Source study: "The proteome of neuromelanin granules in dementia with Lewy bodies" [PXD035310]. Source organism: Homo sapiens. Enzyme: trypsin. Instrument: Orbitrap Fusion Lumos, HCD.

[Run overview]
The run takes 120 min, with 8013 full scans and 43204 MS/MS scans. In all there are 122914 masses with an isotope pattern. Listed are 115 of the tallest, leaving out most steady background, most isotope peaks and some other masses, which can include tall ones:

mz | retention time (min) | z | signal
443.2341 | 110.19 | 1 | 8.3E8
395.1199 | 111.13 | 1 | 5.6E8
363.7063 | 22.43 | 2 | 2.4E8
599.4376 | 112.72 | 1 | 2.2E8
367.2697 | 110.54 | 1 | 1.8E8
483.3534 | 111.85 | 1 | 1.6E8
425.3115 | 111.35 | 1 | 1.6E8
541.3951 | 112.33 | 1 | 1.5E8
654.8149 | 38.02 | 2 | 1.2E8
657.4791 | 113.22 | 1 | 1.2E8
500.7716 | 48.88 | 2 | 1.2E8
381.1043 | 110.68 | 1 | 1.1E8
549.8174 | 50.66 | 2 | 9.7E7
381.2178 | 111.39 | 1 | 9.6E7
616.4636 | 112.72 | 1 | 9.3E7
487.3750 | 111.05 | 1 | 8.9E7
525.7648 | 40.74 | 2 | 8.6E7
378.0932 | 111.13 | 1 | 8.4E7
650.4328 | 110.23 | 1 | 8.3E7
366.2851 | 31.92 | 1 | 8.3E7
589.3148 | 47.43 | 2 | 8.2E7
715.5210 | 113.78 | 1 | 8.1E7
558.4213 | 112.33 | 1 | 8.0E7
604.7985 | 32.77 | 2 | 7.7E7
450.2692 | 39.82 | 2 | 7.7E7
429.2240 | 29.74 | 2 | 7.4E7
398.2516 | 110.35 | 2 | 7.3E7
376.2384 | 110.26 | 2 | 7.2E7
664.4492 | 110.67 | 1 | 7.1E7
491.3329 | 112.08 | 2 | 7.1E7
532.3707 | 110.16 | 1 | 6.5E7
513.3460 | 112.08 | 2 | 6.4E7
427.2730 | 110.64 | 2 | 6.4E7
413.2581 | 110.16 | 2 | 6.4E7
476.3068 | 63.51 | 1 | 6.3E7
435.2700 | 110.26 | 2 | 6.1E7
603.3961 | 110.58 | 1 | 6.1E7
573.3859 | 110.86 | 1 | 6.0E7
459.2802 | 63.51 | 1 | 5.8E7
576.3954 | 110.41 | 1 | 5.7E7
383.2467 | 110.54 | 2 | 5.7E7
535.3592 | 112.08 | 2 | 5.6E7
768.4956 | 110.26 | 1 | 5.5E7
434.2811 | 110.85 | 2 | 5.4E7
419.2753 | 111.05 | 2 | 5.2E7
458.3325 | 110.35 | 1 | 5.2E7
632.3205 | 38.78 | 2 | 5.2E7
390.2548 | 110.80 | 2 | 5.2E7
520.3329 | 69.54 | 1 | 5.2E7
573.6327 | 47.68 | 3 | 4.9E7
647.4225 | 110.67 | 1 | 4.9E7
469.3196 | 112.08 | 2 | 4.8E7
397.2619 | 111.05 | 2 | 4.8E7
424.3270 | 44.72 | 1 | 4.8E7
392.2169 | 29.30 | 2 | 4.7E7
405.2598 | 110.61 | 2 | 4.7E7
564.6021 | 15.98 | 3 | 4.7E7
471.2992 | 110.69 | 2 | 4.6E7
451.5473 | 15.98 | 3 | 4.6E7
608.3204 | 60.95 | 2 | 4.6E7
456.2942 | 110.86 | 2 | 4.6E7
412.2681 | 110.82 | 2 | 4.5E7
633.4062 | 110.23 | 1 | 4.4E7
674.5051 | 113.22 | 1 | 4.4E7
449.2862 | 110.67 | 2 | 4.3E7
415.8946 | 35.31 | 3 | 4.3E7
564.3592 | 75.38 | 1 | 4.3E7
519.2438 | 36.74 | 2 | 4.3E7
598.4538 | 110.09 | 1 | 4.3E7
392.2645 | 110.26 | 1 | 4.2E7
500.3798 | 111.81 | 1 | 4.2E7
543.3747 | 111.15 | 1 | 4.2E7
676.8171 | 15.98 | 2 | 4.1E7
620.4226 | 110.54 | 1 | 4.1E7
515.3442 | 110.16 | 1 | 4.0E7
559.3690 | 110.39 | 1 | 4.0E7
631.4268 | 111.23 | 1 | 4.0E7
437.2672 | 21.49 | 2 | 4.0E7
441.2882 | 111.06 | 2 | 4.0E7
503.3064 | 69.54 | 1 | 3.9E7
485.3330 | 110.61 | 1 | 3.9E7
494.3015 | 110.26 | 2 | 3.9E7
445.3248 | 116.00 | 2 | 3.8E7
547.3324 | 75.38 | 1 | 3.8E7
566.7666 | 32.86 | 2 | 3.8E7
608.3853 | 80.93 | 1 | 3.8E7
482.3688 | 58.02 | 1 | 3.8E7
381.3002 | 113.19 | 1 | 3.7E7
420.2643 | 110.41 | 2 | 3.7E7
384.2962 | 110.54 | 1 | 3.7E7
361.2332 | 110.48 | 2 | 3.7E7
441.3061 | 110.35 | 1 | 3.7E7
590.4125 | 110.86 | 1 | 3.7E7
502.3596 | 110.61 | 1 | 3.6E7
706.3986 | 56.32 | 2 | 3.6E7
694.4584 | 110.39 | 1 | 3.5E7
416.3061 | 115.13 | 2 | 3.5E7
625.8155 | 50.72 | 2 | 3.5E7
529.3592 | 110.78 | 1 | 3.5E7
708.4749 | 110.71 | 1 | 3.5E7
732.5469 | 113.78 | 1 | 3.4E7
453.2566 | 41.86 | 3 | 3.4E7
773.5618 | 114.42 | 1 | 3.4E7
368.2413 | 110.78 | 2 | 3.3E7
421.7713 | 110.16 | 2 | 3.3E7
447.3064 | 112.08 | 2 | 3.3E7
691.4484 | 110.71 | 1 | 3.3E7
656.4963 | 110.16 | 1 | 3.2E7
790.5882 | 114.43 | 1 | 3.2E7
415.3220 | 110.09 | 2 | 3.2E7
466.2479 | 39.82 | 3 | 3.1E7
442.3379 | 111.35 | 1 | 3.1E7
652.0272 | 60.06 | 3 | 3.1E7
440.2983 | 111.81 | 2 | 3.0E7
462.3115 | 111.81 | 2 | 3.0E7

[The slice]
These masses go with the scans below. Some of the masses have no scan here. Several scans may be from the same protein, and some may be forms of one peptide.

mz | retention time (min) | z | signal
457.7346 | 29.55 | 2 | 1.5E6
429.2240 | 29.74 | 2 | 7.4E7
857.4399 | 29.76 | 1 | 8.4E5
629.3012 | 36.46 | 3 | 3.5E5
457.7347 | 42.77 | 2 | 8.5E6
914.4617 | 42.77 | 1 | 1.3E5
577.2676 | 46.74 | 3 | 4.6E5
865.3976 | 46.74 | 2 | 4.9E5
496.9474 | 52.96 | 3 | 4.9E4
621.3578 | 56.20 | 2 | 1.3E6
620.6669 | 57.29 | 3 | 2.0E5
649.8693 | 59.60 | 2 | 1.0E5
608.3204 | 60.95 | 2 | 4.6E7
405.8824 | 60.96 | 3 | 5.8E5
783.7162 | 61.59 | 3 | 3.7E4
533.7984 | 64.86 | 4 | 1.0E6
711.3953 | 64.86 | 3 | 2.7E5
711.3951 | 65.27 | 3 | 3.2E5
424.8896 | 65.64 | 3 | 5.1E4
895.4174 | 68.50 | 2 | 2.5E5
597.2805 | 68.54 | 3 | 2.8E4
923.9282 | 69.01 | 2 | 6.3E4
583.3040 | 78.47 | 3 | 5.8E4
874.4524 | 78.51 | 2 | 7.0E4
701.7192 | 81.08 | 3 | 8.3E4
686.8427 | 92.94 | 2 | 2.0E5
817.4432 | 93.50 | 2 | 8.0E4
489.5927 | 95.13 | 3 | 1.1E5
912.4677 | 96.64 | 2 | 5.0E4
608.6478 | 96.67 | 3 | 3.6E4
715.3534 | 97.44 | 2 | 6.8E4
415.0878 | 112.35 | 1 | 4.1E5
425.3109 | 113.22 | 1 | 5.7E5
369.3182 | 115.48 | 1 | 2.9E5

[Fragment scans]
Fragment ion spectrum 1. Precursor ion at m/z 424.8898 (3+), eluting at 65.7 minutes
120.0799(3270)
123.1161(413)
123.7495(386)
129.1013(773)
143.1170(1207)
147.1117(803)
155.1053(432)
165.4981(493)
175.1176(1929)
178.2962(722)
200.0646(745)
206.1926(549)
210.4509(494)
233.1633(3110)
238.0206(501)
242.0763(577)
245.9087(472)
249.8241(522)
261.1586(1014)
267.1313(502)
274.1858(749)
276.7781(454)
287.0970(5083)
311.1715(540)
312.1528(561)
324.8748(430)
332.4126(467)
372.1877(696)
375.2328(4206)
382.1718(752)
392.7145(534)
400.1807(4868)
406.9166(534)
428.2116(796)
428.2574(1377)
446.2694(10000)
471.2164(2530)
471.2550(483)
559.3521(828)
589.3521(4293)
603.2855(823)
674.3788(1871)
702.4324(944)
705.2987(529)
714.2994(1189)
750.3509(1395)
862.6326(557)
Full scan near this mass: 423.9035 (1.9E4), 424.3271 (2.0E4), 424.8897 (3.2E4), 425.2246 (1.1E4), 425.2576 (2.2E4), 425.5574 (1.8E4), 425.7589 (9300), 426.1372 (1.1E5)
Fragment ions: 175.1176 (y1 +R); 274.1858 (y2 +V); 375.2328 (y3 +T); 446.2694 (y4 +A); 559.3521 (y5 +L); 674.3788 (y6 +D); 287.0970 (b2 +(+57.02)-DN); 400.1807 (b3 +L); 471.2164 (b4 +A); 714.2994 (b6 +QD); 428.2574 (y4-H2O); 392.7145 (y7-H2O²⁺); 382.1718 (b3-H2O); 372.1877 (a3); 428.2116 (internal-LAQD)
Peptide candidates:
#1 (+57.02)-DNLAQDLATVR: leaning

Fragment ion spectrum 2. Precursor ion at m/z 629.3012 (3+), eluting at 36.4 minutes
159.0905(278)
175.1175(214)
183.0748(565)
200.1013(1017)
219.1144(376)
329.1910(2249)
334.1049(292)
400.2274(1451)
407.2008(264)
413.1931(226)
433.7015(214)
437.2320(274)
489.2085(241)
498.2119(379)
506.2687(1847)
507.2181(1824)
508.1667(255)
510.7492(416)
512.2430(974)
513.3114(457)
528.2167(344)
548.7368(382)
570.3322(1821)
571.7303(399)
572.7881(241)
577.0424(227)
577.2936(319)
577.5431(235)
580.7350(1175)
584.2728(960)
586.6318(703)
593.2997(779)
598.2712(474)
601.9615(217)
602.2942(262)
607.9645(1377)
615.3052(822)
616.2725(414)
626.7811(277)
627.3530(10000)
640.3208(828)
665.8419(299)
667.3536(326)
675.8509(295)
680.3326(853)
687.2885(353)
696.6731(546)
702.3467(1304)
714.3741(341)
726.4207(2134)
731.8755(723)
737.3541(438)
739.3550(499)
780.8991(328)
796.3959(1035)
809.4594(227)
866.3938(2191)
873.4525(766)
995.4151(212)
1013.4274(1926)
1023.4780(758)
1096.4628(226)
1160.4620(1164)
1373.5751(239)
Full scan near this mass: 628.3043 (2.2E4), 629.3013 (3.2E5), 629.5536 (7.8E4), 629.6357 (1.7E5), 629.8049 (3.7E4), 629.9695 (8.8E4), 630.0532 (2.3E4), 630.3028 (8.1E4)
Fragment ions: 175.1175 (y1 +R); 329.1910 (y3 +PG); 400.2274 (y4 +A); 513.3114 (y5 +L); 570.3322 (y6 +G); 627.3530 (y7 +G); 726.4207 (y8 +V); 873.4525 (y9 +M(+15.99)); 437.2320 (y9²⁺); 510.7492 (y10²⁺ +M(+15.99)); 407.2008 (b3 +RSY); 506.2687 (b4 +V); 593.2997 (b5 +S); 680.3326 (b6 +S); 737.3541 (b7 +G); 866.3938 (b8 +E); 433.7015 (b8²⁺); 1013.4274 (b9 +M(+15.99)); 507.2181 (b9²⁺); 1160.4620 (b10 +M(+15.99)); 580.7350 (b10²⁺); 1373.5751 (b13 +VGG); 687.2885 (b13²⁺); 809.4594 (y9-CH4SO); 995.4151 (b9-H2O); 498.2119 (b9-H2O²⁺); 1096.4628 (b10-CH4SO); 571.7303 (b10-H2O²⁺); 607.9645 (prec-CH4SO³⁺); 334.1049 (internal-GEM(+15.99))
Peptide candidates:
#1 RSYVSSGEM(+15.99)M(+15.99)VGGLAPGR: confident

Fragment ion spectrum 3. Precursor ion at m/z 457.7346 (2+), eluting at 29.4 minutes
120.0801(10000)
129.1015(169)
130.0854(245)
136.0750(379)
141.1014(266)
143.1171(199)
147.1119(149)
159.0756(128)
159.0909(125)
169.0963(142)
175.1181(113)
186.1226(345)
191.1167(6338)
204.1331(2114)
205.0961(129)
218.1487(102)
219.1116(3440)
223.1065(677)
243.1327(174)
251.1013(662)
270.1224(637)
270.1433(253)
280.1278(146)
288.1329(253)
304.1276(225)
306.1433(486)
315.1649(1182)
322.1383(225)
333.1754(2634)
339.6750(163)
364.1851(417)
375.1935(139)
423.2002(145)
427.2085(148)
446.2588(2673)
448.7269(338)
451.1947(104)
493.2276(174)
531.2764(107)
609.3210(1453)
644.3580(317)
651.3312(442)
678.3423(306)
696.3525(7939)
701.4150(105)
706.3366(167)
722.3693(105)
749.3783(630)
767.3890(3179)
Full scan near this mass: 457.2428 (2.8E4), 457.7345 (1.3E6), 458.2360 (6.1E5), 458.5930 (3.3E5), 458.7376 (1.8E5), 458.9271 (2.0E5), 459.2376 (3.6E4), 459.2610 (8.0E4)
Fragment ions: 147.1119 (y1 +K); 333.1754 (y2 +E(+57.02)); 446.2588 (y3 +I); 609.3210 (y4 +Y); 696.3525 (y5 +S); 767.3890 (y6 +A); 219.1116 (b2 +FA); 306.1433 (b3 +S); 129.1015 (y1-H2O); 130.0854 (y1-NH3); 315.1649 (y2-H2O); 678.3423 (y5-H2O); 339.6750 (y5-H2O²⁺); 749.3783 (y6-H2O); 375.1935 (y6-H2O²⁺); 288.1329 (b3-H2O); 451.1947 (b4-H2O); 191.1167 (a2); 448.7269 (prec-H2O²⁺); 159.0756 (internal-AS); 223.1065 (internal-SY-CO); 251.1013 (internal-SY); 304.1276 (internal-ASY-H2O); 322.1383 (internal-ASY); 364.1851 (internal-SYI); 120.0801 (imm. F); 136.0750 (imm. Y)
Peptide candidates:
#1 FASYIE(+57.02)K: leaning
#2 FASYIEK(+57.02): doubtful

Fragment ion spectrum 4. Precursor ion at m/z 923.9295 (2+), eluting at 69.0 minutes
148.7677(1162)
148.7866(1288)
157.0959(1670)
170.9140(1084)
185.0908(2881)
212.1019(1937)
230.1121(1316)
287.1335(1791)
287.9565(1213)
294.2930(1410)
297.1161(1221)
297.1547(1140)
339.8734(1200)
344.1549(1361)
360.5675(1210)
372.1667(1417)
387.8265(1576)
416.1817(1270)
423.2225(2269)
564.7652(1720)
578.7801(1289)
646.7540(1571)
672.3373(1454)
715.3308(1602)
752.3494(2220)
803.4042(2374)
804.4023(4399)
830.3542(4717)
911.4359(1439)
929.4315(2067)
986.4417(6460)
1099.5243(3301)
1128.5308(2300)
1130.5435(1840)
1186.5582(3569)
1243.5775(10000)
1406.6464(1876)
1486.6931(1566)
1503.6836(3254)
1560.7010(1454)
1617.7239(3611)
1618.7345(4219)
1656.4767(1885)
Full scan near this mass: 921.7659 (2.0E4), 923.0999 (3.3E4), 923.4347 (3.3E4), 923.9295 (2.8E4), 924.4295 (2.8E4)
Fragment ions: 423.2225 (y3 +FEK); 715.3308 (y5 +YE); 830.3542 (y6 +D); 986.4417 (y8 +GV); 1099.5243 (y9 +L); 1186.5582 (y10 +S); 1243.5775 (y11 +G); 1406.6464 (y12 +Y); 1503.6836 (y13 +P); 752.3494 (y13²⁺); 1560.7010 (y14 +G); 1617.7239 (y15 +G); 230.1121 (b2 +(+57.02)-AT); 287.1335 (b3 +G); 344.1549 (b4 +G); 212.1019 (b2-H2O); 157.0959 (internal-GV); 1618.7345 (y15 M+1)
Peptide candidates:
#1 (+57.02)-ATGGPYGSLGVDYEFEK: leaning

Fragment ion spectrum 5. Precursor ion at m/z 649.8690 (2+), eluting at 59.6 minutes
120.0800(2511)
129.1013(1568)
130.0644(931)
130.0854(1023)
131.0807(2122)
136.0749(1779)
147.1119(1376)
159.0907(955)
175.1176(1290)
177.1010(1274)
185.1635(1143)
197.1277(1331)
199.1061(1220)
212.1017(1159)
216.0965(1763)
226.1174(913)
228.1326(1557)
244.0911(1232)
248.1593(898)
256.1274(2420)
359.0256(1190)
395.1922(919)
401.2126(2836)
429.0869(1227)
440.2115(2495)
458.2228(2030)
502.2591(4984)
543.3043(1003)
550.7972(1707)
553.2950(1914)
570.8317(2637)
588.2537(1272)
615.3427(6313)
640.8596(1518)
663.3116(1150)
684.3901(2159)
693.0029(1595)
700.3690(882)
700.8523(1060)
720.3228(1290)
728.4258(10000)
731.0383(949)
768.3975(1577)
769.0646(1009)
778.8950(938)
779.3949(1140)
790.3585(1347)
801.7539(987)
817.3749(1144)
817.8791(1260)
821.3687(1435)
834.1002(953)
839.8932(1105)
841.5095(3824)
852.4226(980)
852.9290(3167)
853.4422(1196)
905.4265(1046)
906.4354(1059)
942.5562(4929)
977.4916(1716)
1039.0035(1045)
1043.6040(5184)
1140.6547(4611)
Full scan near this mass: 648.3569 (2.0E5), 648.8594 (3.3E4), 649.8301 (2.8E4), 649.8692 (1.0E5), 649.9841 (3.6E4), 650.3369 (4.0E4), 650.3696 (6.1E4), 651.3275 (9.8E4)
Fragment ions: 175.1176 (y1 +R); 401.2126 (y3 +PE); 502.2591 (y4 +T); 615.3427 (y5 +L); 728.4258 (y6 +L); 841.5095 (y7 +I); 942.5562 (y8 +T); 1043.6040 (y9 +T); 1140.6547 (y10 +P); 570.8317 (y10²⁺); 256.1274 (b2 +(+57.02)-TP); 458.2228 (b4 +TT); 684.3901 (b6 +IL); 440.2115 (b4-H2O); 553.2950 (b5-H2O); 131.0807 (a1); 228.1326 (a2); 640.8596 (prec-H2O²⁺); 199.1061 (internal-PT)
Peptide candidates:
#1 (+57.02)-TPTTILLTPER: fairly confident

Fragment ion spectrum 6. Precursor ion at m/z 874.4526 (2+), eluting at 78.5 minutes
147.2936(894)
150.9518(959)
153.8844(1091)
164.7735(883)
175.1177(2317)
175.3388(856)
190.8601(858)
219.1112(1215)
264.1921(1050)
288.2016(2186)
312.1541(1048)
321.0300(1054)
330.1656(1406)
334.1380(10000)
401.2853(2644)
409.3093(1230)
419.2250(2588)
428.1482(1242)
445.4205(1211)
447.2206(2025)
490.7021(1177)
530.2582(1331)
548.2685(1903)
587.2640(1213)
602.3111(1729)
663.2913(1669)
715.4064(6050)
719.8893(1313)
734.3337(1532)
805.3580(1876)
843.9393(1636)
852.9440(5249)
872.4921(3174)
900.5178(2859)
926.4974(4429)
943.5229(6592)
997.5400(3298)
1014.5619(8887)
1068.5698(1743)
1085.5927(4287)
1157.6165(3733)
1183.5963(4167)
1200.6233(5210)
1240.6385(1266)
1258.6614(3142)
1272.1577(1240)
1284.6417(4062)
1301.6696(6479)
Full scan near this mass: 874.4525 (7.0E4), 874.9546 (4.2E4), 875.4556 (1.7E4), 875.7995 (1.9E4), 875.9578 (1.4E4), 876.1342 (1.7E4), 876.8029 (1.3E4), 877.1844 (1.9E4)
Fragment ions: 175.1177 (y1 +R); 288.2016 (y2 +L); 401.2853 (y3 +L); 715.4064 (y6 +NAE); 872.4921 (y7 +R(+0.98)); 943.5229 (y8 +A); 1014.5619 (y9 +A); 1085.5927 (y10 +A); 1200.6233 (y11 +D); 1301.6696 (y12 +T); 219.1112 (b2 +FA); 334.1380 (b3 +D); 447.2206 (b4 +L); 548.2685 (b5 +T); 663.2913 (b6 +D); 734.3337 (b7 +A); 805.3580 (b8 +A); 926.4974 (y8-NH3); 997.5400 (y9-NH3); 1068.5698 (y10-NH3); 1183.5963 (y11-NH3); 1284.6417 (y12-NH3); 530.2582 (b5-H2O); 419.2250 (a4); 312.1541 (internal-DLT-H2O); 330.1656 (internal-DLT)
Peptide candidates:
#1 FADLTDAAAR(+0.98)NAELLR: fairly confident

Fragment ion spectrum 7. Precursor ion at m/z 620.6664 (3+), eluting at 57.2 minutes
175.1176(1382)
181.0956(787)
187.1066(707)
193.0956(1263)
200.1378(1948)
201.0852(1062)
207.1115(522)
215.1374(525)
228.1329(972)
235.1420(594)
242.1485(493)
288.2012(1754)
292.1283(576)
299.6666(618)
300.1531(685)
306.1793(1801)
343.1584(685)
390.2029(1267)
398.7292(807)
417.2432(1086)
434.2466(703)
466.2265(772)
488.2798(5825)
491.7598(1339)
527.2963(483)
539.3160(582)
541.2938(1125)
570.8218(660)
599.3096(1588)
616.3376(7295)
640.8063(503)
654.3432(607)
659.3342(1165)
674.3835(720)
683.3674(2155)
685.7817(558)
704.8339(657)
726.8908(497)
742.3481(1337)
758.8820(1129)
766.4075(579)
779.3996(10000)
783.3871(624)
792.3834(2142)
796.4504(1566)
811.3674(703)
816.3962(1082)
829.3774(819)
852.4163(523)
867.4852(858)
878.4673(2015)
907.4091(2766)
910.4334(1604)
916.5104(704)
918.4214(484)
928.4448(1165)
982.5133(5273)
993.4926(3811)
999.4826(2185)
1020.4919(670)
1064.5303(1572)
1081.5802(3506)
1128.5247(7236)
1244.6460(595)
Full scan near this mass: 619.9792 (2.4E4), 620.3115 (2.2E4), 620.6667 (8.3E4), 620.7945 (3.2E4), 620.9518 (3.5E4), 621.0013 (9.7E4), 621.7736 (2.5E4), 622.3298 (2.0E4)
Fragment ions: 175.1176 (y1 +R); 288.2012 (y2 +L); 417.2432 (y3 +E); 488.2798 (y4 +A); 616.3376 (y5 +Q); 779.3996 (y6 +Y); 390.2029 (y6²⁺); 878.4673 (y7 +V); 993.4926 (y8 +D); 1064.5303 (y9 +A); 766.4075 (y13²⁺); 200.1378 (b2 +AK); 683.3674 (b6); 796.4504 (b7 +L); 398.7292 (b7²⁺); 867.4852 (b8 +A); 434.2466 (b8²⁺); 982.5133 (b9 +D); 491.7598 (b9²⁺); 1081.5802 (b10 +V); 541.2938 (b10²⁺); 1244.6460 (b11 +Y); 599.3096 (y5-NH3); 299.6666 (y5-H2O²⁺); 201.0852 (internal-AE); 292.1283 (internal-YQ); 300.1531 (internal-LAD); 539.3160 (internal-PTK(+27.99)LA); 654.3432 (internal-PTK(+27.99)LAD)
Peptide candidates:
#1 AKEPTK(+27.99)LADVYQAELR: fairly confident

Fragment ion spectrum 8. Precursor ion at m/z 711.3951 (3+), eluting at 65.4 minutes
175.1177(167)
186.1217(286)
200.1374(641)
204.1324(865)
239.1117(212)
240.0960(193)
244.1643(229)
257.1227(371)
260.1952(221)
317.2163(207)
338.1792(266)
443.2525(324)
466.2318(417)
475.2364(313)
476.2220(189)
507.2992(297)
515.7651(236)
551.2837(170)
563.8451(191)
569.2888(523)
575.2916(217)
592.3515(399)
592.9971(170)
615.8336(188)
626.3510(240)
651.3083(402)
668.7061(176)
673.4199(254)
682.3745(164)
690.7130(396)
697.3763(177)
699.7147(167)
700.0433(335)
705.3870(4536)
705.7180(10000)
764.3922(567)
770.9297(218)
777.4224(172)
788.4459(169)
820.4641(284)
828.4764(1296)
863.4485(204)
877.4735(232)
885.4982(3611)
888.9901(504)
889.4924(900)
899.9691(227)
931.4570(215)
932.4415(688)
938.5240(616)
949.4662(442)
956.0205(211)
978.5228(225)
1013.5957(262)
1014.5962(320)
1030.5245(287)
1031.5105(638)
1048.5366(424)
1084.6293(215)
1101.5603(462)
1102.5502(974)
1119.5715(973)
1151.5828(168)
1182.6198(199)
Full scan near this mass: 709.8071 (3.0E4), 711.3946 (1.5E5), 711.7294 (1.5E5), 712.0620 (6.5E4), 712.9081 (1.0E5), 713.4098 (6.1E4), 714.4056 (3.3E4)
Fragment ions: none made
Peptide candidates: no reliable match

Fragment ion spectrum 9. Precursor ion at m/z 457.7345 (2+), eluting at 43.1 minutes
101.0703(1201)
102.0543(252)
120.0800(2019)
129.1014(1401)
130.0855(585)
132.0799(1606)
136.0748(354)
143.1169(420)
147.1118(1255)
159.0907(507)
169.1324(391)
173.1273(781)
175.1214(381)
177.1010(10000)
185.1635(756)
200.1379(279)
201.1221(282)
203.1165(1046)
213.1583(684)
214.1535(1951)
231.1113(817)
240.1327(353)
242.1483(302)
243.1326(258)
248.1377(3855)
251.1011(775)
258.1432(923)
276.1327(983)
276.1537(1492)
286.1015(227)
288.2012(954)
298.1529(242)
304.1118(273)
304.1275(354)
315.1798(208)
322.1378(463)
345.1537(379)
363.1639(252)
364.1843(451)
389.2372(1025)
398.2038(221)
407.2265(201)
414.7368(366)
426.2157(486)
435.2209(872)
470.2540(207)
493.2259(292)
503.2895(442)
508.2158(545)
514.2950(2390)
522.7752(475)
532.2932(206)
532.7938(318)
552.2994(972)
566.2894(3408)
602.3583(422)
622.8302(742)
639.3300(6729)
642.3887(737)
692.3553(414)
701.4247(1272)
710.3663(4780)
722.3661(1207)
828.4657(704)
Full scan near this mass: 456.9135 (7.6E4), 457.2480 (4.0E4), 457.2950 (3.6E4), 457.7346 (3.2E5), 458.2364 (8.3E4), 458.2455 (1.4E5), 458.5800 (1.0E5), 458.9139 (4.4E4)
Fragment ions: 147.1118 (y1 +K); 276.1537 (y2 +E); 389.2372 (y3 +I); 552.2994 (y4 +Y); 639.3300 (y5 +S); 710.3663 (y6 +A); 276.1327 (b2 +(+57.02)-FA); 363.1639 (b3 +S); 129.1014 (y1-H2O); 130.0855 (y1-NH3); 258.1432 (y2-H2O); 692.3553 (y6-H2O); 345.1537 (b3-H2O); 508.2158 (b4-H2O); 177.1010 (a1); 248.1377 (a2); 243.1326 (internal-IE); 251.1011 (internal-SY); 304.1275 (internal-ASY-H2O); 322.1378 (internal-ASY); 364.1843 (internal-SYI); 435.2209 (internal-ASYI); 493.2259 (internal-SYIE); 102.0543 (imm. E); 120.0800 (imm. F); 136.0748 (imm. Y)
Peptide candidates:
#1 (+57.02)-FASYIEK: fairly confident

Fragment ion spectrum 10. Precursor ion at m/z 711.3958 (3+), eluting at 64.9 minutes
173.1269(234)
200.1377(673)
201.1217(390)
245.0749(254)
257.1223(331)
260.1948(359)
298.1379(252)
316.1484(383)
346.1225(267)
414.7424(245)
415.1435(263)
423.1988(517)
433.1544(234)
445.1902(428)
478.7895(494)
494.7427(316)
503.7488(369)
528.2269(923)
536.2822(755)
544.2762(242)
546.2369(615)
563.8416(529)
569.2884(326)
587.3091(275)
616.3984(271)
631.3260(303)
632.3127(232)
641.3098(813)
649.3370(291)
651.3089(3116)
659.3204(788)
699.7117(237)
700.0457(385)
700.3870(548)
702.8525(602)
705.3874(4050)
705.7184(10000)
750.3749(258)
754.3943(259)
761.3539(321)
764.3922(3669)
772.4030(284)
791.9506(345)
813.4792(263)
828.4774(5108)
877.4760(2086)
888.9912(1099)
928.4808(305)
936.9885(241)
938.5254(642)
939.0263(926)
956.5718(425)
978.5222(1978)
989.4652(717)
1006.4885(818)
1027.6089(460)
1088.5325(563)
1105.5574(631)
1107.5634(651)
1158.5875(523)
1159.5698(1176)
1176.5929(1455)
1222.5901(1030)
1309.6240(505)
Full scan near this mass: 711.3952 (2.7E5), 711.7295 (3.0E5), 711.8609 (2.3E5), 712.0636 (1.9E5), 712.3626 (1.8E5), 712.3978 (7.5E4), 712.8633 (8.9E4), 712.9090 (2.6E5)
Fragment ions: 260.1948 (y2 +LK); 616.3984 (y6); 828.4774 (y8 +PD); 414.7424 (y8²⁺); 956.5718 (y9 +K); 478.7895 (y9²⁺); 1027.6089 (y10 +A); 563.8416 (y11²⁺ +V); 791.9506 (y15²⁺); 888.9912 (y16²⁺ +H(+57.02)); 938.5254 (y17²⁺ +V); 257.1223 (b2 +QQ); 649.3370 (b5 +VH(+57.02)V); 1006.4885 (b8 +ELD); 503.7488 (b8²⁺); 1105.5574 (b9 +V); 1176.5929 (b10 +A); 936.9885 (b17²⁺); 631.3260 (b5-H2O); 632.3127 (b5-NH3); 761.3539 (b6-NH3); 989.4652 (b8-NH3); 494.7427 (b8-H2O²⁺); 1088.5325 (b9-NH3); 544.2762 (b9-H2O²⁺); 1158.5875 (b10-H2O); 1159.5698 (b10-NH3); 750.3749 (b13-NH3²⁺); 928.4808 (b17-NH3²⁺); 705.3874 (prec-H2O³⁺); 705.7184 (prec-NH3³⁺); 200.1377 (internal-AK); 423.1988 (internal-H(+57.02)VE); 536.2822 (internal-H(+57.02)VEL); 569.2884 (internal-PDLTAA); 939.0263 (y17²⁺ M+1)
Peptide candidates:
#1 QQVH(+57.02)VELDVAKPDLTAALK: fairly confident

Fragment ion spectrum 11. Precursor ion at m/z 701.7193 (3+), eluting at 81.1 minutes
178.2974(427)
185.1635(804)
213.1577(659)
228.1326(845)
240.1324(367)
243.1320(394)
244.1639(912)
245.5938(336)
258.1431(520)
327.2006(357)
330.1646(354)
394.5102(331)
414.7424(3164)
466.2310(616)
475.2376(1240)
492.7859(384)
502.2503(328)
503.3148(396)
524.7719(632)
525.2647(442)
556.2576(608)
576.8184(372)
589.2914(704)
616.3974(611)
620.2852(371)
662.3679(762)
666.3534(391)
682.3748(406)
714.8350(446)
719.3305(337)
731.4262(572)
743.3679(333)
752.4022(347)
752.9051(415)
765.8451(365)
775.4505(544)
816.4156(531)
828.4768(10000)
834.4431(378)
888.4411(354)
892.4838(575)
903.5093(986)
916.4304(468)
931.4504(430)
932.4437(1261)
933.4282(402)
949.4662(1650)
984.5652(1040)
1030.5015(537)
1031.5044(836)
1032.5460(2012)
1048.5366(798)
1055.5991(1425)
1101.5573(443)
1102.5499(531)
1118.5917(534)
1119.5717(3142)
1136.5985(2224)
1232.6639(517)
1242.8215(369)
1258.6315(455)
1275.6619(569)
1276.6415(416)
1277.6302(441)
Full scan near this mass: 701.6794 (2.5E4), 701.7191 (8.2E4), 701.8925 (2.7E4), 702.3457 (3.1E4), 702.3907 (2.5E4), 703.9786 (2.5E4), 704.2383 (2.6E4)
Fragment ions: 503.3148 (y5); 616.3974 (y6 +L); 731.4262 (y7 +D); 828.4768 (y8 +P); 414.7424 (y8²⁺); 984.5652 (y9 +K(+27.99)); 492.7859 (y9²⁺); 1055.5991 (y10 +A); 834.4431 (b7); 949.4662 (b8 +D); 475.2376 (b8²⁺); 1048.5366 (b9 +V); 524.7719 (b9²⁺); 1119.5717 (b10 +A); 1275.6619 (b11 +K(+27.99)); 931.4504 (b8-H2O); 932.4437 (b8-NH3); 466.2310 (b8-H2O²⁺); 1031.5044 (b9-NH3); 1101.5573 (b10-H2O); 1102.5499 (b10-NH3); 1258.6315 (b11-NH3); 228.1326 (internal-QV); 243.1320 (internal-EL); 327.2006 (internal-VAK(+27.99)); 330.1646 (internal-DLT)
Peptide candidates:
#1 QQVHVELDVAK(+27.99)PDLTAALK: tentative

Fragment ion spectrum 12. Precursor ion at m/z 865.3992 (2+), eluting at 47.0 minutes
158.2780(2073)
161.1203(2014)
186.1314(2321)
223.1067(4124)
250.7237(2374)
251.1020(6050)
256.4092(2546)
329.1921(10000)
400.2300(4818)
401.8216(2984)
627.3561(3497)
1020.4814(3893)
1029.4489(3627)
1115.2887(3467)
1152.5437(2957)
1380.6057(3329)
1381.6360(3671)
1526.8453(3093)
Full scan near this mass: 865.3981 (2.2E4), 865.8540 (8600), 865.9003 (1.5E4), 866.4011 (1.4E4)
Relative to scan 2, the neutral mass is about 156.10 Da lighter. Shared peaks include scan 2's y3, y4 and y7. Shifted by that mass: that scan's b3 to 251.1020 (b2 here).
Fragment ions: 329.1921 (y3 +PGR); 400.2300 (y4 +A); 627.3561 (y7 +GGL); 251.1020 (b2 +SY); 223.1067 (a2)
Peptide candidates:
#1 SYVSSGEM(+15.99)M(+15.99)VGGLAPGR: fairly confident

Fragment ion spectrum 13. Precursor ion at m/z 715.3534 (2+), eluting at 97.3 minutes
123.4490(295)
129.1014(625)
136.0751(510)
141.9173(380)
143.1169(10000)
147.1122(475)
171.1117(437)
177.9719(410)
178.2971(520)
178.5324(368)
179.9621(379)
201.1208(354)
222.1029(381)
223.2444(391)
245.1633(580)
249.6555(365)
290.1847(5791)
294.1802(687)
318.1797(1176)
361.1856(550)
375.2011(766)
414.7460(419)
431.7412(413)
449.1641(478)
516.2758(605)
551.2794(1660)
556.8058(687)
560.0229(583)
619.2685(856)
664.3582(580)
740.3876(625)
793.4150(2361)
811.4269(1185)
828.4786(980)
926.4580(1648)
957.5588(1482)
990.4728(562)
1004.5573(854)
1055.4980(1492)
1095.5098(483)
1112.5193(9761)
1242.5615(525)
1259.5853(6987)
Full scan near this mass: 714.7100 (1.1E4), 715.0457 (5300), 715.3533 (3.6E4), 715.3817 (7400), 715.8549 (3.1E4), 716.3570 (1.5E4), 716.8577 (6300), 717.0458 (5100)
Fragment ions: 147.1122 (y1 +K); 294.1802 (y2 +F); 551.2794 (y4 +EQ); 664.3582 (y5 +I); 811.4269 (y6 +F); 926.4580 (y7 +D); 1055.4980 (y8 +E); 1112.5193 (y9 +G); 1259.5853 (y10 +F); 171.1117 (b1 +(+57.02)-I); 318.1797 (b2 +F); 375.2011 (b3 +G); 619.2685 (b5 +ED); 129.1014 (y1-H2O); 793.4150 (y6-H2O); 1242.5615 (y10-NH3); 143.1169 (a1); 290.1847 (a2); 449.1641 (internal-FGED)
Peptide candidates:
#1 (+57.02)-IFGEDFIEQFK: fairly confident

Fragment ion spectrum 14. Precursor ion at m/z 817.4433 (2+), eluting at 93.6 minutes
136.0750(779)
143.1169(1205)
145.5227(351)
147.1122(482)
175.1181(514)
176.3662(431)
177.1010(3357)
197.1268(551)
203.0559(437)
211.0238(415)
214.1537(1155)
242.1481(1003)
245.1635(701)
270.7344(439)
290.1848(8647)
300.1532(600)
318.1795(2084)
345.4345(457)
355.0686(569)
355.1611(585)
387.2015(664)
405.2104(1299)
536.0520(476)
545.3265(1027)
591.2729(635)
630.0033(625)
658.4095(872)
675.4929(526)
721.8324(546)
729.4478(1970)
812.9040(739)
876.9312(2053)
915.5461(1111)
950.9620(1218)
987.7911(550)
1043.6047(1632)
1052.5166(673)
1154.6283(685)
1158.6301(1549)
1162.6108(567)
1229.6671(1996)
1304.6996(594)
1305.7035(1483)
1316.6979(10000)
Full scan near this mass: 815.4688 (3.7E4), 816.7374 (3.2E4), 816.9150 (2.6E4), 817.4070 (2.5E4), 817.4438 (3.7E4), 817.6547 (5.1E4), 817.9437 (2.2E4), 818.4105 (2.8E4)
Fragment ions: 147.1122 (y1 +K); 545.3265 (y5); 658.4095 (y6 +L); 729.4478 (y7 +A); 915.5461 (y9 +SV); 1043.6047 (y10 +Q); 1158.6301 (y11 +D); 1229.6671 (y12 +A); 1316.6979 (y13 +S); 318.1795 (b2 +(+57.02)-FI); 405.2104 (b3 +S); 591.2729 (b5 +AD); 387.2015 (b3-H2O); 177.1010 (a1); 290.1848 (a2); 242.1481 (internal-ALG); 300.1532 (internal-LGE)
Peptide candidates:
#1 (+57.02)-FISADQSVALGELVK: leaning

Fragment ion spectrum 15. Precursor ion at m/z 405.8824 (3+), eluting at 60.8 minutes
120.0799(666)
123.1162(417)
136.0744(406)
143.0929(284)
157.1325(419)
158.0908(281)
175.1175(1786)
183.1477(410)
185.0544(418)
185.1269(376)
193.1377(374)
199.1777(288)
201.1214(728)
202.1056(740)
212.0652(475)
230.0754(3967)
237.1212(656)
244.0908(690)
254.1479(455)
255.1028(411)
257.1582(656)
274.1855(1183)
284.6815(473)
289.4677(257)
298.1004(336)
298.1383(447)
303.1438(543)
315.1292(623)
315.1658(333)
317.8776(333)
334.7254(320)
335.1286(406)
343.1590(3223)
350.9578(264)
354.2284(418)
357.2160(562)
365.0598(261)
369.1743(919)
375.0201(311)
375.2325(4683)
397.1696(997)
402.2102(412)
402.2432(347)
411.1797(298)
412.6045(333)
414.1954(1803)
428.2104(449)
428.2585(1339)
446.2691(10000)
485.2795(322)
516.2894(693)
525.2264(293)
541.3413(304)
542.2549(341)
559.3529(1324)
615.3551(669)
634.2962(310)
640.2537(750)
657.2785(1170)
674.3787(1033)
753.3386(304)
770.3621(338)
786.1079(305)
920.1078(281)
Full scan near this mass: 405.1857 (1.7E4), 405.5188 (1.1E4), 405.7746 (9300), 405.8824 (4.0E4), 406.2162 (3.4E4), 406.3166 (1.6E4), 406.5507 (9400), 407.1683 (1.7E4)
Fragment ions: 175.1175 (y1 +R); 274.1855 (y2 +V); 375.2325 (y3 +T); 446.2691 (y4 +A); 559.3529 (y5 +L); 674.3787 (y6 +D); 230.0754 (b2 +DN); 343.1590 (b3 +L); 414.1954 (b4 +A); 542.2549 (b5 +Q); 657.2785 (b6 +D); 770.3621 (b7 +L); 158.0908 (y1-NH3); 257.1582 (y2-NH3); 428.2585 (y4-H2O); 541.3413 (y5-H2O); 212.0652 (b2-H2O); 397.1696 (b4-NH3); 525.2264 (b5-NH3); 640.2537 (b6-NH3); 753.3386 (b7-NH3); 315.1658 (a3); 157.1325 (internal-LA-CO); 185.1269 (internal-LA); 201.1214 (internal-TV); 244.0908 (internal-QD); 315.1292 (internal-AQD); 428.2104 (internal-LAQD)
Peptide candidates:
#1 DNLAQDLATVR: confident

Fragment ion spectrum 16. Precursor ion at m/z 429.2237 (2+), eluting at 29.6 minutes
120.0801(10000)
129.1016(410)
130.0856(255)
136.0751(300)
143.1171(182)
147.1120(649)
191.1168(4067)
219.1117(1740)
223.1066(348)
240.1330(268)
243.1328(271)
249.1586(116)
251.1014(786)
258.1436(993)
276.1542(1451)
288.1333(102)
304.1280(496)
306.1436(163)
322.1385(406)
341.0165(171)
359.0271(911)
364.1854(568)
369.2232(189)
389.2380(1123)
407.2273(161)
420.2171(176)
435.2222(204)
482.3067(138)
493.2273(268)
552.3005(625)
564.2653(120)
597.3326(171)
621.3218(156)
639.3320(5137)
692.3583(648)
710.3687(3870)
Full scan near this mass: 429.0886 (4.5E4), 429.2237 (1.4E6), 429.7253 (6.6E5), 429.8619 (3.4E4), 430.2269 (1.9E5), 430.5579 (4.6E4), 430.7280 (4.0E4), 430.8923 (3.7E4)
Against scan 9, this peptide measures about 57.02 Da lighter. Recurring here: scan 9's y1, y2, y3, y4, y5 and y6. Shifted by that mass: that scan's b2 to 219.1117, b3 to 306.1436.
Fragment ions: 147.1120 (y1 +K); 276.1542 (y2 +E); 389.2380 (y3 +I); 552.3005 (y4 +Y); 639.3320 (y5 +S); 710.3687 (y6 +A); 219.1117 (b2 +FA); 306.1436 (b3 +S); 129.1016 (y1-H2O); 130.0856 (y1-NH3); 258.1436 (y2-H2O); 621.3218 (y5-H2O); 692.3583 (y6-H2O); 288.1333 (b3-H2O); 191.1168 (a2); 420.2171 (prec-H2O²⁺); 223.1066 (internal-SY-CO); 243.1328 (internal-IE); 251.1014 (internal-SY); 304.1280 (internal-ASY-H2O); 322.1385 (internal-ASY); 364.1854 (internal-SYI); 435.2222 (internal-ASYI); 493.2273 (internal-SYIE); 120.0801 (imm. F); 136.0751 (imm. Y)
Peptide candidates:
#1 FASYIEK: confident

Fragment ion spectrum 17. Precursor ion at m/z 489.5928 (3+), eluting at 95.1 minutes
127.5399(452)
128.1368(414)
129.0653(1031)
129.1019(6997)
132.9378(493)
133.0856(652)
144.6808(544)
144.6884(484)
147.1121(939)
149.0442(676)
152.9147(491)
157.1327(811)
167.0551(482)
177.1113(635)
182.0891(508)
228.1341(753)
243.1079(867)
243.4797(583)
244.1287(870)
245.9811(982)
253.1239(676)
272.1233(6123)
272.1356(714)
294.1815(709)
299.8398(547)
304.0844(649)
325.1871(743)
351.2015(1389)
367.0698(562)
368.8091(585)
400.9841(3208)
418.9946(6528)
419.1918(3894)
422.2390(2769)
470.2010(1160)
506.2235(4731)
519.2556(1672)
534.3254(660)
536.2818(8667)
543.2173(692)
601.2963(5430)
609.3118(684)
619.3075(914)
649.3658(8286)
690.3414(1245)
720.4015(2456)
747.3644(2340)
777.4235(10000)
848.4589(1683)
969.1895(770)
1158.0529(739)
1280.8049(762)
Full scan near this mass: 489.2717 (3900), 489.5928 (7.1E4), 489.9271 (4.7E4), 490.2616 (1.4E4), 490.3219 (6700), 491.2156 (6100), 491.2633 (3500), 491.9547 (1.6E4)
Fragment ions: 147.1121 (y1 +K); 294.1815 (y2 +F); 351.2015 (y3 +G); 422.2390 (y4 +A); 536.2818 (y5 +N); 649.3658 (y6 +L); 325.1871 (y6²⁺); 720.4015 (y7 +A); 777.4235 (y8 +G); 848.4589 (y9 +A); 272.1233 (b2 +(+57.02)-VD); 419.1918 (b3 +F); 506.2235 (b4 +S); 619.3075 (b5 +L); 690.3414 (b6 +A); 747.3644 (b7 +G); 519.2556 (y5-NH3); 601.2963 (b5-H2O); 129.1019 (a1); 244.1287 (a2); 129.0653 (internal-AG); 228.1341 (internal-LN); 243.1079 (internal-NAG)
Peptide candidates:
#1 (+57.02)-VDFSLAGALNAGFK: leaning

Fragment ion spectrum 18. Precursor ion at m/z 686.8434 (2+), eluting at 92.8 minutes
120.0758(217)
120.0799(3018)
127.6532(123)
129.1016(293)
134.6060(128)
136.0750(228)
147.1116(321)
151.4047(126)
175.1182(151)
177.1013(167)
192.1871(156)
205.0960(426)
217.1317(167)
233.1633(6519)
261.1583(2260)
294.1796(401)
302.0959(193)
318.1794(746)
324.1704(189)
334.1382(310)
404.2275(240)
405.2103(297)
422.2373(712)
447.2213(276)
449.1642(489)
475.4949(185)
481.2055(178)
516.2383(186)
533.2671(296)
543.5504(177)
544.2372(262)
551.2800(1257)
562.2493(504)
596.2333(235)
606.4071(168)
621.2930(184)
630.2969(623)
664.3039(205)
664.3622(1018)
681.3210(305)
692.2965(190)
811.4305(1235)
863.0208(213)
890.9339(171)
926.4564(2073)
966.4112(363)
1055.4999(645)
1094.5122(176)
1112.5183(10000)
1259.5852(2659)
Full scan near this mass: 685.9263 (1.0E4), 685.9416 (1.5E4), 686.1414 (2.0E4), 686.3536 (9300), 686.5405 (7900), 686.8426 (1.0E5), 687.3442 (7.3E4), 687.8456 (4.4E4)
Relative to scan 13, this peptide measures about 57.02 Da lighter. Shared peaks include that scan's y2, y4, y5, y6, y7, y8, y9 and y10. Shifted by that mass: scan 13's b2 to 261.1583, b3 to 318.1794, b5 to 562.2493.
Fragment ions: 147.1116 (y1 +K); 294.1796 (y2 +F); 422.2373 (y3 +Q); 551.2800 (y4 +E); 664.3622 (y5 +I); 811.4305 (y6 +F); 926.4564 (y7 +D); 1055.4999 (y8 +E); 1112.5183 (y9 +G); 1259.5852 (y10 +F); 630.2969 (y10²⁺); 261.1583 (b2 +IF); 318.1794 (b3 +G); 447.2213 (b4 +E); 562.2493 (b5 +D); 129.1016 (y1-H2O); 404.2275 (y3-H2O); 405.2103 (y3-NH3); 533.2671 (y4-H2O); 324.1704 (y5-NH3²⁺); 1094.5122 (y9-H2O); 621.2930 (y10-H2O²⁺); 544.2372 (b5-H2O); 233.1633 (a2); 177.1013 (internal-FG-CO); 205.0960 (internal-FG); 302.0959 (internal-GED); 334.1382 (internal-FGE); 449.1642 (internal-FGED); 120.0799 (imm. F)
Peptide candidates:
#1 IFGEDFIEQFK: confident

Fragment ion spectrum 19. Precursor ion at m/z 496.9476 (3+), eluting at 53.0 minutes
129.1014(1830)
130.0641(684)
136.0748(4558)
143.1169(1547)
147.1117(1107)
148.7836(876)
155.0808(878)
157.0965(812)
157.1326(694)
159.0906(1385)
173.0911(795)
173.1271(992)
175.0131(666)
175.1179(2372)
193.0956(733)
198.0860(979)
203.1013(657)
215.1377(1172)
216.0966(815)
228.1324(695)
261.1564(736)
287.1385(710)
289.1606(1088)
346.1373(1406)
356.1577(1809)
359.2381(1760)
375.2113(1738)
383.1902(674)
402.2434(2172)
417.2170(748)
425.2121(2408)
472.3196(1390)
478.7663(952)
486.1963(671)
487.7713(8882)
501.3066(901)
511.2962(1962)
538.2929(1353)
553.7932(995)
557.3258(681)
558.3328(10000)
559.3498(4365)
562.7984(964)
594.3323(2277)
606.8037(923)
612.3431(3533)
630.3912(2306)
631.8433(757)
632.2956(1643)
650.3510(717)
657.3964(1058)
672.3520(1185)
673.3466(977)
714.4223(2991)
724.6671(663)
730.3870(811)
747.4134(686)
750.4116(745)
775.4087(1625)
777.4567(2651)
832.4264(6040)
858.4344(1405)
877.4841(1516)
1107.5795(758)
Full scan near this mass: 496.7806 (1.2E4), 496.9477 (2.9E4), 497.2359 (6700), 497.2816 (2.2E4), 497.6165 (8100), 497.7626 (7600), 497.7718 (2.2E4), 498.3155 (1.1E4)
Fragment ions: 175.1179 (y1 +R); 289.1606 (y2 +N); 402.2434 (y3 +L); 501.3066 (y4 +V); 558.3328 (y5 +G); 657.3964 (y6 +V); 714.4223 (y7 +G); 877.4841 (y8 +Y); 511.2962 (b4); 612.3431 (b5 +T); 775.4087 (b6 +Y); 832.4264 (b7 +G); 594.3323 (b5-H2O); 747.4134 (a6); 136.0748 (imm. Y)
Peptide candidates:
#1 (+57.02)-RSPLTYGVGVLNR: tentative

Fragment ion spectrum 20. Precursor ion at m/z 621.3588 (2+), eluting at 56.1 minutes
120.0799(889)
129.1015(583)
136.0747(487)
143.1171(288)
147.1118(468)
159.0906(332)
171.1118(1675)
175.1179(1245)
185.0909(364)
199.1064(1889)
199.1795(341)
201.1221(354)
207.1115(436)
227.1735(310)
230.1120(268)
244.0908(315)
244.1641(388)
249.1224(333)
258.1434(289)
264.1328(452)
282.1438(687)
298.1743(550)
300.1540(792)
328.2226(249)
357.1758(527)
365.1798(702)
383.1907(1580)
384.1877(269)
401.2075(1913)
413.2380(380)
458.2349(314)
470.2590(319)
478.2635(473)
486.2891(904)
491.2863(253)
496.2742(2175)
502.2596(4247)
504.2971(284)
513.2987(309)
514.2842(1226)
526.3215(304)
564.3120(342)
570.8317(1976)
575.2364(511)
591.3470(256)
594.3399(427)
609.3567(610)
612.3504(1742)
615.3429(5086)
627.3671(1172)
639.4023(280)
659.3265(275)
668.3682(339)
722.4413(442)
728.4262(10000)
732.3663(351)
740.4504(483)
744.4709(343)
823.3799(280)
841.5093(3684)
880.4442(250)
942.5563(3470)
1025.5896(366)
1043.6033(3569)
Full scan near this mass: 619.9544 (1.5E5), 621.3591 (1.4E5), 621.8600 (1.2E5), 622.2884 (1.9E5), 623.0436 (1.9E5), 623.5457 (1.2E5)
Relative to scan 5, the neutral mass is about 57.02 Da lighter. The peaks in common include that scan's y1, y4, y5, y6, y8, y9 and y10²⁺. Moved by the same mass: scan 5's b2 to 199.1064, b6 to 627.3671.
Fragment ions: 175.1179 (y1 +R); 502.2596 (y4 +TPE); 615.3429 (y5 +L); 728.4262 (y6 +L); 942.5563 (y8 +TI); 1043.6033 (y9 +T); 570.8317 (y10²⁺ +P); 199.1064 (b2 +TP); 300.1540 (b3 +T); 514.2842 (b5 +TI); 627.3671 (b6 +L); 740.4504 (b7 +L); 384.1877 (y3-NH3); 1025.5896 (y9-H2O); 513.2987 (y9-H2O²⁺); 282.1438 (b3-H2O); 383.1907 (b4-H2O); 496.2742 (b5-H2O); 609.3567 (b6-H2O); 722.4413 (b7-H2O); 171.1118 (a2); 486.2891 (a5); 612.3504 (prec-H2O²⁺); 199.1795 (internal-IL-CO); 227.1735 (internal-IL); 328.2226 (internal-TIL); 413.2380 (internal-PTTI); 526.3215 (internal-PTTIL); 639.4023 (internal-PTTILL)
Peptide candidates:
#1 TPTTILLTPER: confident

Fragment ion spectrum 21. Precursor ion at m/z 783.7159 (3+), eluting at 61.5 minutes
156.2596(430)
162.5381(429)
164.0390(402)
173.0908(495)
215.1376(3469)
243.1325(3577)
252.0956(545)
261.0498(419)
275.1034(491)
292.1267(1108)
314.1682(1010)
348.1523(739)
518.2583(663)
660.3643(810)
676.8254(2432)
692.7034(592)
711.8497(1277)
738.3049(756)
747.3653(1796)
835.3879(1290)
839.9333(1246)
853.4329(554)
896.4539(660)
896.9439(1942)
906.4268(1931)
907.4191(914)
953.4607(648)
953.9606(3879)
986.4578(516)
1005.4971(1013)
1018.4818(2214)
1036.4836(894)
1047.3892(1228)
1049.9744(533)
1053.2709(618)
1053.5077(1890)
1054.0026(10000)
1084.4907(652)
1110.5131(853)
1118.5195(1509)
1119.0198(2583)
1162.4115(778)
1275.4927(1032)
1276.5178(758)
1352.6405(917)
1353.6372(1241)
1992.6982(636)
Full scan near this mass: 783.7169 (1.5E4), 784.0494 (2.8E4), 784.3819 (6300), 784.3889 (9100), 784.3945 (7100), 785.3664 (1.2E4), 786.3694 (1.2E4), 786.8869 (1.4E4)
Fragment ions: 660.3643 (y6); 711.8497 (y12²⁺); 747.3653 (y13²⁺ +A); 896.9439 (y16²⁺ +N(+0.98)LA); 953.9606 (y17²⁺ +N); 1018.4818 (y18²⁺ +E); 1054.0026 (y19²⁺ +A); 1118.5195 (y20²⁺ +E); 243.1325 (b2 +LE); 314.1682 (b3 +A); 215.1376 (a2); 173.0908 (internal-AT); 1119.0198 (y20²⁺ M+1)
Peptide candidates:
#1 LEAENN(+0.98)LAAYRQEADEATLAR: tentative
#2 LEAEN(+0.98)NLAAYRQEADEATLAR: doubtful

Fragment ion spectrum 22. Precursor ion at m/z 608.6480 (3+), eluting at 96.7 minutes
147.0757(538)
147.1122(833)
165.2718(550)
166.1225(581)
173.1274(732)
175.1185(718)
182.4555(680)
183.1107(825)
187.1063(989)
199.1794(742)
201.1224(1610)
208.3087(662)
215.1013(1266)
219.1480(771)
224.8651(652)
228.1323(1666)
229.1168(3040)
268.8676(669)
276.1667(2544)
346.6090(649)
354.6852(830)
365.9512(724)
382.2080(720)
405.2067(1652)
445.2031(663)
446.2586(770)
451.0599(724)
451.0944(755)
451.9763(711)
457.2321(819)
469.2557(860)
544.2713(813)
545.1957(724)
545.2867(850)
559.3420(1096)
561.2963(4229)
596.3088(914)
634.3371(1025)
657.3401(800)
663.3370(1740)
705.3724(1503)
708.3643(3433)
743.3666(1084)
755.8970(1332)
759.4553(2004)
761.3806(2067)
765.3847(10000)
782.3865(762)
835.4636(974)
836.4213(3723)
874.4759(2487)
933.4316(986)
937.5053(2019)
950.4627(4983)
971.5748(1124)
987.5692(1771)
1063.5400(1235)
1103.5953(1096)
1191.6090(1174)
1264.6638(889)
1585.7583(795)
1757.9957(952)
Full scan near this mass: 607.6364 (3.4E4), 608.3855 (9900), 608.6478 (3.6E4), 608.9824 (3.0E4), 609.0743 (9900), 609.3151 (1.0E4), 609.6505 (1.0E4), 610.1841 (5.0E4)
Fragment ions: 175.1185 (y1 +R); 276.1667 (y2 +T); 405.2067 (y3 +E); 561.2963 (y4 +K(+27.99)); 708.3643 (y5 +F); 354.6852 (y5²⁺); 765.3847 (y6 +G); 836.4213 (y7 +A); 950.4627 (y8 +N); 1063.5400 (y9 +L); 1191.6090 (y11 +GA); 596.3088 (y11²⁺); 215.1013 (b2 +VD); 761.3806 (b8); 933.4316 (y8-NH3); 544.2713 (b5-H2O); 743.3666 (b8-H2O); 187.1063 (a2); 173.1274 (internal-SL-CO); 183.1107 (internal-SL-H2O); 201.1224 (internal-SL); 228.1323 (internal-LN)
Peptide candidates:
#1 VDFSLAGALNAGFK(+27.99)ETR: fairly confident

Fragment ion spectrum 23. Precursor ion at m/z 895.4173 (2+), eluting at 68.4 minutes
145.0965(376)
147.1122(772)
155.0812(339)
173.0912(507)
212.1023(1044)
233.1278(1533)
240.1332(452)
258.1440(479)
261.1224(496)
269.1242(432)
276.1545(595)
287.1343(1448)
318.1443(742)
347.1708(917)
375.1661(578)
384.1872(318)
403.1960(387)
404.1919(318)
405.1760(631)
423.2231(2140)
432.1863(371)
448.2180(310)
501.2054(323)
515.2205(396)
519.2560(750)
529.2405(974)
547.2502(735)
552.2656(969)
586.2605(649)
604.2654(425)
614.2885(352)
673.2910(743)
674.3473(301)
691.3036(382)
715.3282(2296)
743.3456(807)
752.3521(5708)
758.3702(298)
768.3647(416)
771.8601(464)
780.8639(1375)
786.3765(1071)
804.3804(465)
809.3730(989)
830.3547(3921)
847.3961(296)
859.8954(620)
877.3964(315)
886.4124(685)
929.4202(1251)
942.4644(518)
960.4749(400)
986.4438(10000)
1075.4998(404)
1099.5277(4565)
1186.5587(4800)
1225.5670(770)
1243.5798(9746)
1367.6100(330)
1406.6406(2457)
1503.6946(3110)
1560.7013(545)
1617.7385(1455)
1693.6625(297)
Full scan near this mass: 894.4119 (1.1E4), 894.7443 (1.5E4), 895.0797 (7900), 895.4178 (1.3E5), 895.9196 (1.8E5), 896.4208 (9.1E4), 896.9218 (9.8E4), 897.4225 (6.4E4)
Fragment ions: 147.1122 (y1 +K); 276.1545 (y2 +E); 423.2231 (y3 +F); 552.2656 (y4 +E); 715.3282 (y5 +Y); 830.3547 (y6 +D); 929.4202 (y7 +V); 986.4438 (y8 +G); 1099.5277 (y9 +L); 1186.5587 (y10 +S); 1243.5798 (y11 +G); 1406.6406 (y12 +Y); 1503.6946 (y13 +P); 752.3521 (y13²⁺); 780.8639 (y14²⁺ +G); 1617.7385 (y15 +G); 809.3730 (y15²⁺); 859.8954 (y16²⁺ +T); 173.0912 (b2 +AT); 287.1343 (b4 +GG); 384.1872 (b5 +P); 547.2502 (b6 +Y); 604.2654 (b7 +G); 691.3036 (b8 +S); 804.3804 (b9 +L); 960.4749 (b11 +GV); 1075.4998 (b12 +D); 1367.6100 (b14 +YE); 258.1440 (y2-H2O); 1225.5670 (y11-H2O); 743.3456 (y13-H2O²⁺); 771.8601 (y14-H2O²⁺); 155.0812 (b2-H2O); 212.1023 (b3-H2O); 269.1242 (b4-H2O); 529.2405 (b6-H2O); 586.2605 (b7-H2O); 673.2910 (b8-H2O); 786.3765 (b9-H2O); 942.4644 (b11-H2O); 145.0965 (a2); 519.2560 (a6); 886.4124 (prec-H2O²⁺); 233.1278 (internal-PY-CO); 261.1224 (internal-PY); 318.1443 (internal-GPY); 375.1661 (internal-GGPY); 405.1760 (internal-PYGS)
Peptide candidates:
#1 ATGGPYGSLGVDYEFEK: confident

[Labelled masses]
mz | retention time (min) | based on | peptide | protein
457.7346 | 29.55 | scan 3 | FASYIE(+57.02)K (uncertain) | GFAP, if the peptide is right
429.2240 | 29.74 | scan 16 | FASYIEK | GFAP
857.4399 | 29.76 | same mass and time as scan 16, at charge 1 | FASYIEK | GFAP
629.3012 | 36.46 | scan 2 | RSYVSSGEM(+15.99)M(+15.99)VGGLAPGR | GFAP
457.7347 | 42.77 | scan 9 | (+57.02)-FASYIEK | GFAP
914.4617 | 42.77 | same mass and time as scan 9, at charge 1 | (+57.02)-FASYIEK | GFAP
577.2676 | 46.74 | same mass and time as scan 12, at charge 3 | SYVSSGEM(+15.99)M(+15.99)VGGLAPGR | GFAP
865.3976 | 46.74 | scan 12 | SYVSSGEM(+15.99)M(+15.99)VGGLAPGR | GFAP
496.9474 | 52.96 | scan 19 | (+57.02)-RSPLTYGVGVLNR (uncertain) | HSPA12A (or a close relative), if the peptide is right
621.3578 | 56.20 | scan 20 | TPTTILLTPER | HSPA12A
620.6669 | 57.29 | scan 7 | AKEPTK(+27.99)LADVYQAELR | GFAP
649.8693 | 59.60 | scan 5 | (+57.02)-TPTTILLTPER | HSPA12A
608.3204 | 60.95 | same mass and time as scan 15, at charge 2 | DNLAQDLATVR | GFAP
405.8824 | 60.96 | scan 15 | DNLAQDLATVR | GFAP
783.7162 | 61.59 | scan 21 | LEAENN(+0.98)LAAYRQEADEATLAR (only a guess) | GFAP, if the peptide is right
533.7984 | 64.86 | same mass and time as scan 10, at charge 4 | QQVH(+57.02)VELDVAKPDLTAALK | GFAP
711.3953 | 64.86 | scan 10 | QQVH(+57.02)VELDVAKPDLTAALK | GFAP
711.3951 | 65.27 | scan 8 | unlabelled | -
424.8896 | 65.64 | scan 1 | (+57.02)-DNLAQDLATVR (uncertain) | GFAP, if the peptide is right
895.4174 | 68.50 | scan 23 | ATGGPYGSLGVDYEFEK | HSPA12A
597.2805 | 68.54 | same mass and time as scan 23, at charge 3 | ATGGPYGSLGVDYEFEK | HSPA12A
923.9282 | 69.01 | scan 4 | (+57.02)-ATGGPYGSLGVDYEFEK (uncertain) | HSPA12A, if the peptide is right
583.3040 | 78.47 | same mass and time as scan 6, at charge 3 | FADLTDAAAR(+0.98)NAELLR | GFAP
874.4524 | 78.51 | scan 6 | FADLTDAAAR(+0.98)NAELLR | GFAP
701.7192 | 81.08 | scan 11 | QQVHVELDVAK(+27.99)PDLTAALK (only a guess) | GFAP, if the peptide is right
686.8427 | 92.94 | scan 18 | IFGEDFIEQFK | HSPA12A
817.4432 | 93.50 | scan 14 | (+57.02)-FISADQSVALGELVK (uncertain) | HSPA12A, if the peptide is right
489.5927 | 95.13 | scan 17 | (+57.02)-VDFSLAGALNAGFK (uncertain) | GFAP, if the peptide is right
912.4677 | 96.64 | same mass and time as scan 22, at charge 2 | VDFSLAGALNAGFK(+27.99)ETR | GFAP
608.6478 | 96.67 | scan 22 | VDFSLAGALNAGFK(+27.99)ETR | GFAP
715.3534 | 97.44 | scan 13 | (+57.02)-IFGEDFIEQFK | HSPA12A
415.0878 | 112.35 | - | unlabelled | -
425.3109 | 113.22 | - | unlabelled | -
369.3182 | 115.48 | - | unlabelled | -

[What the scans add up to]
- Scans 2, 6, 7, 9, 10, 12, 15, 16 and 22: 8 peptides of Glial fibrillary acidic protein (GFAP, P14136). These scans cover residues 12-29, 50-66, 80-86, 106-121, 142-152, 218-236 and 261-276 of its 432 residues. Scans 1, 3, 11, 17 and 21 may belong here too.
- Scans 5, 13, 18, 20 and 23: 3 peptides of Heat shock 70 kDa protein 12A (HSPA12A, O43301). These scans cover residues 99-109, 341-357 and 362-372 of its 675 residues. Scans 4, 14 and 19 may belong here too.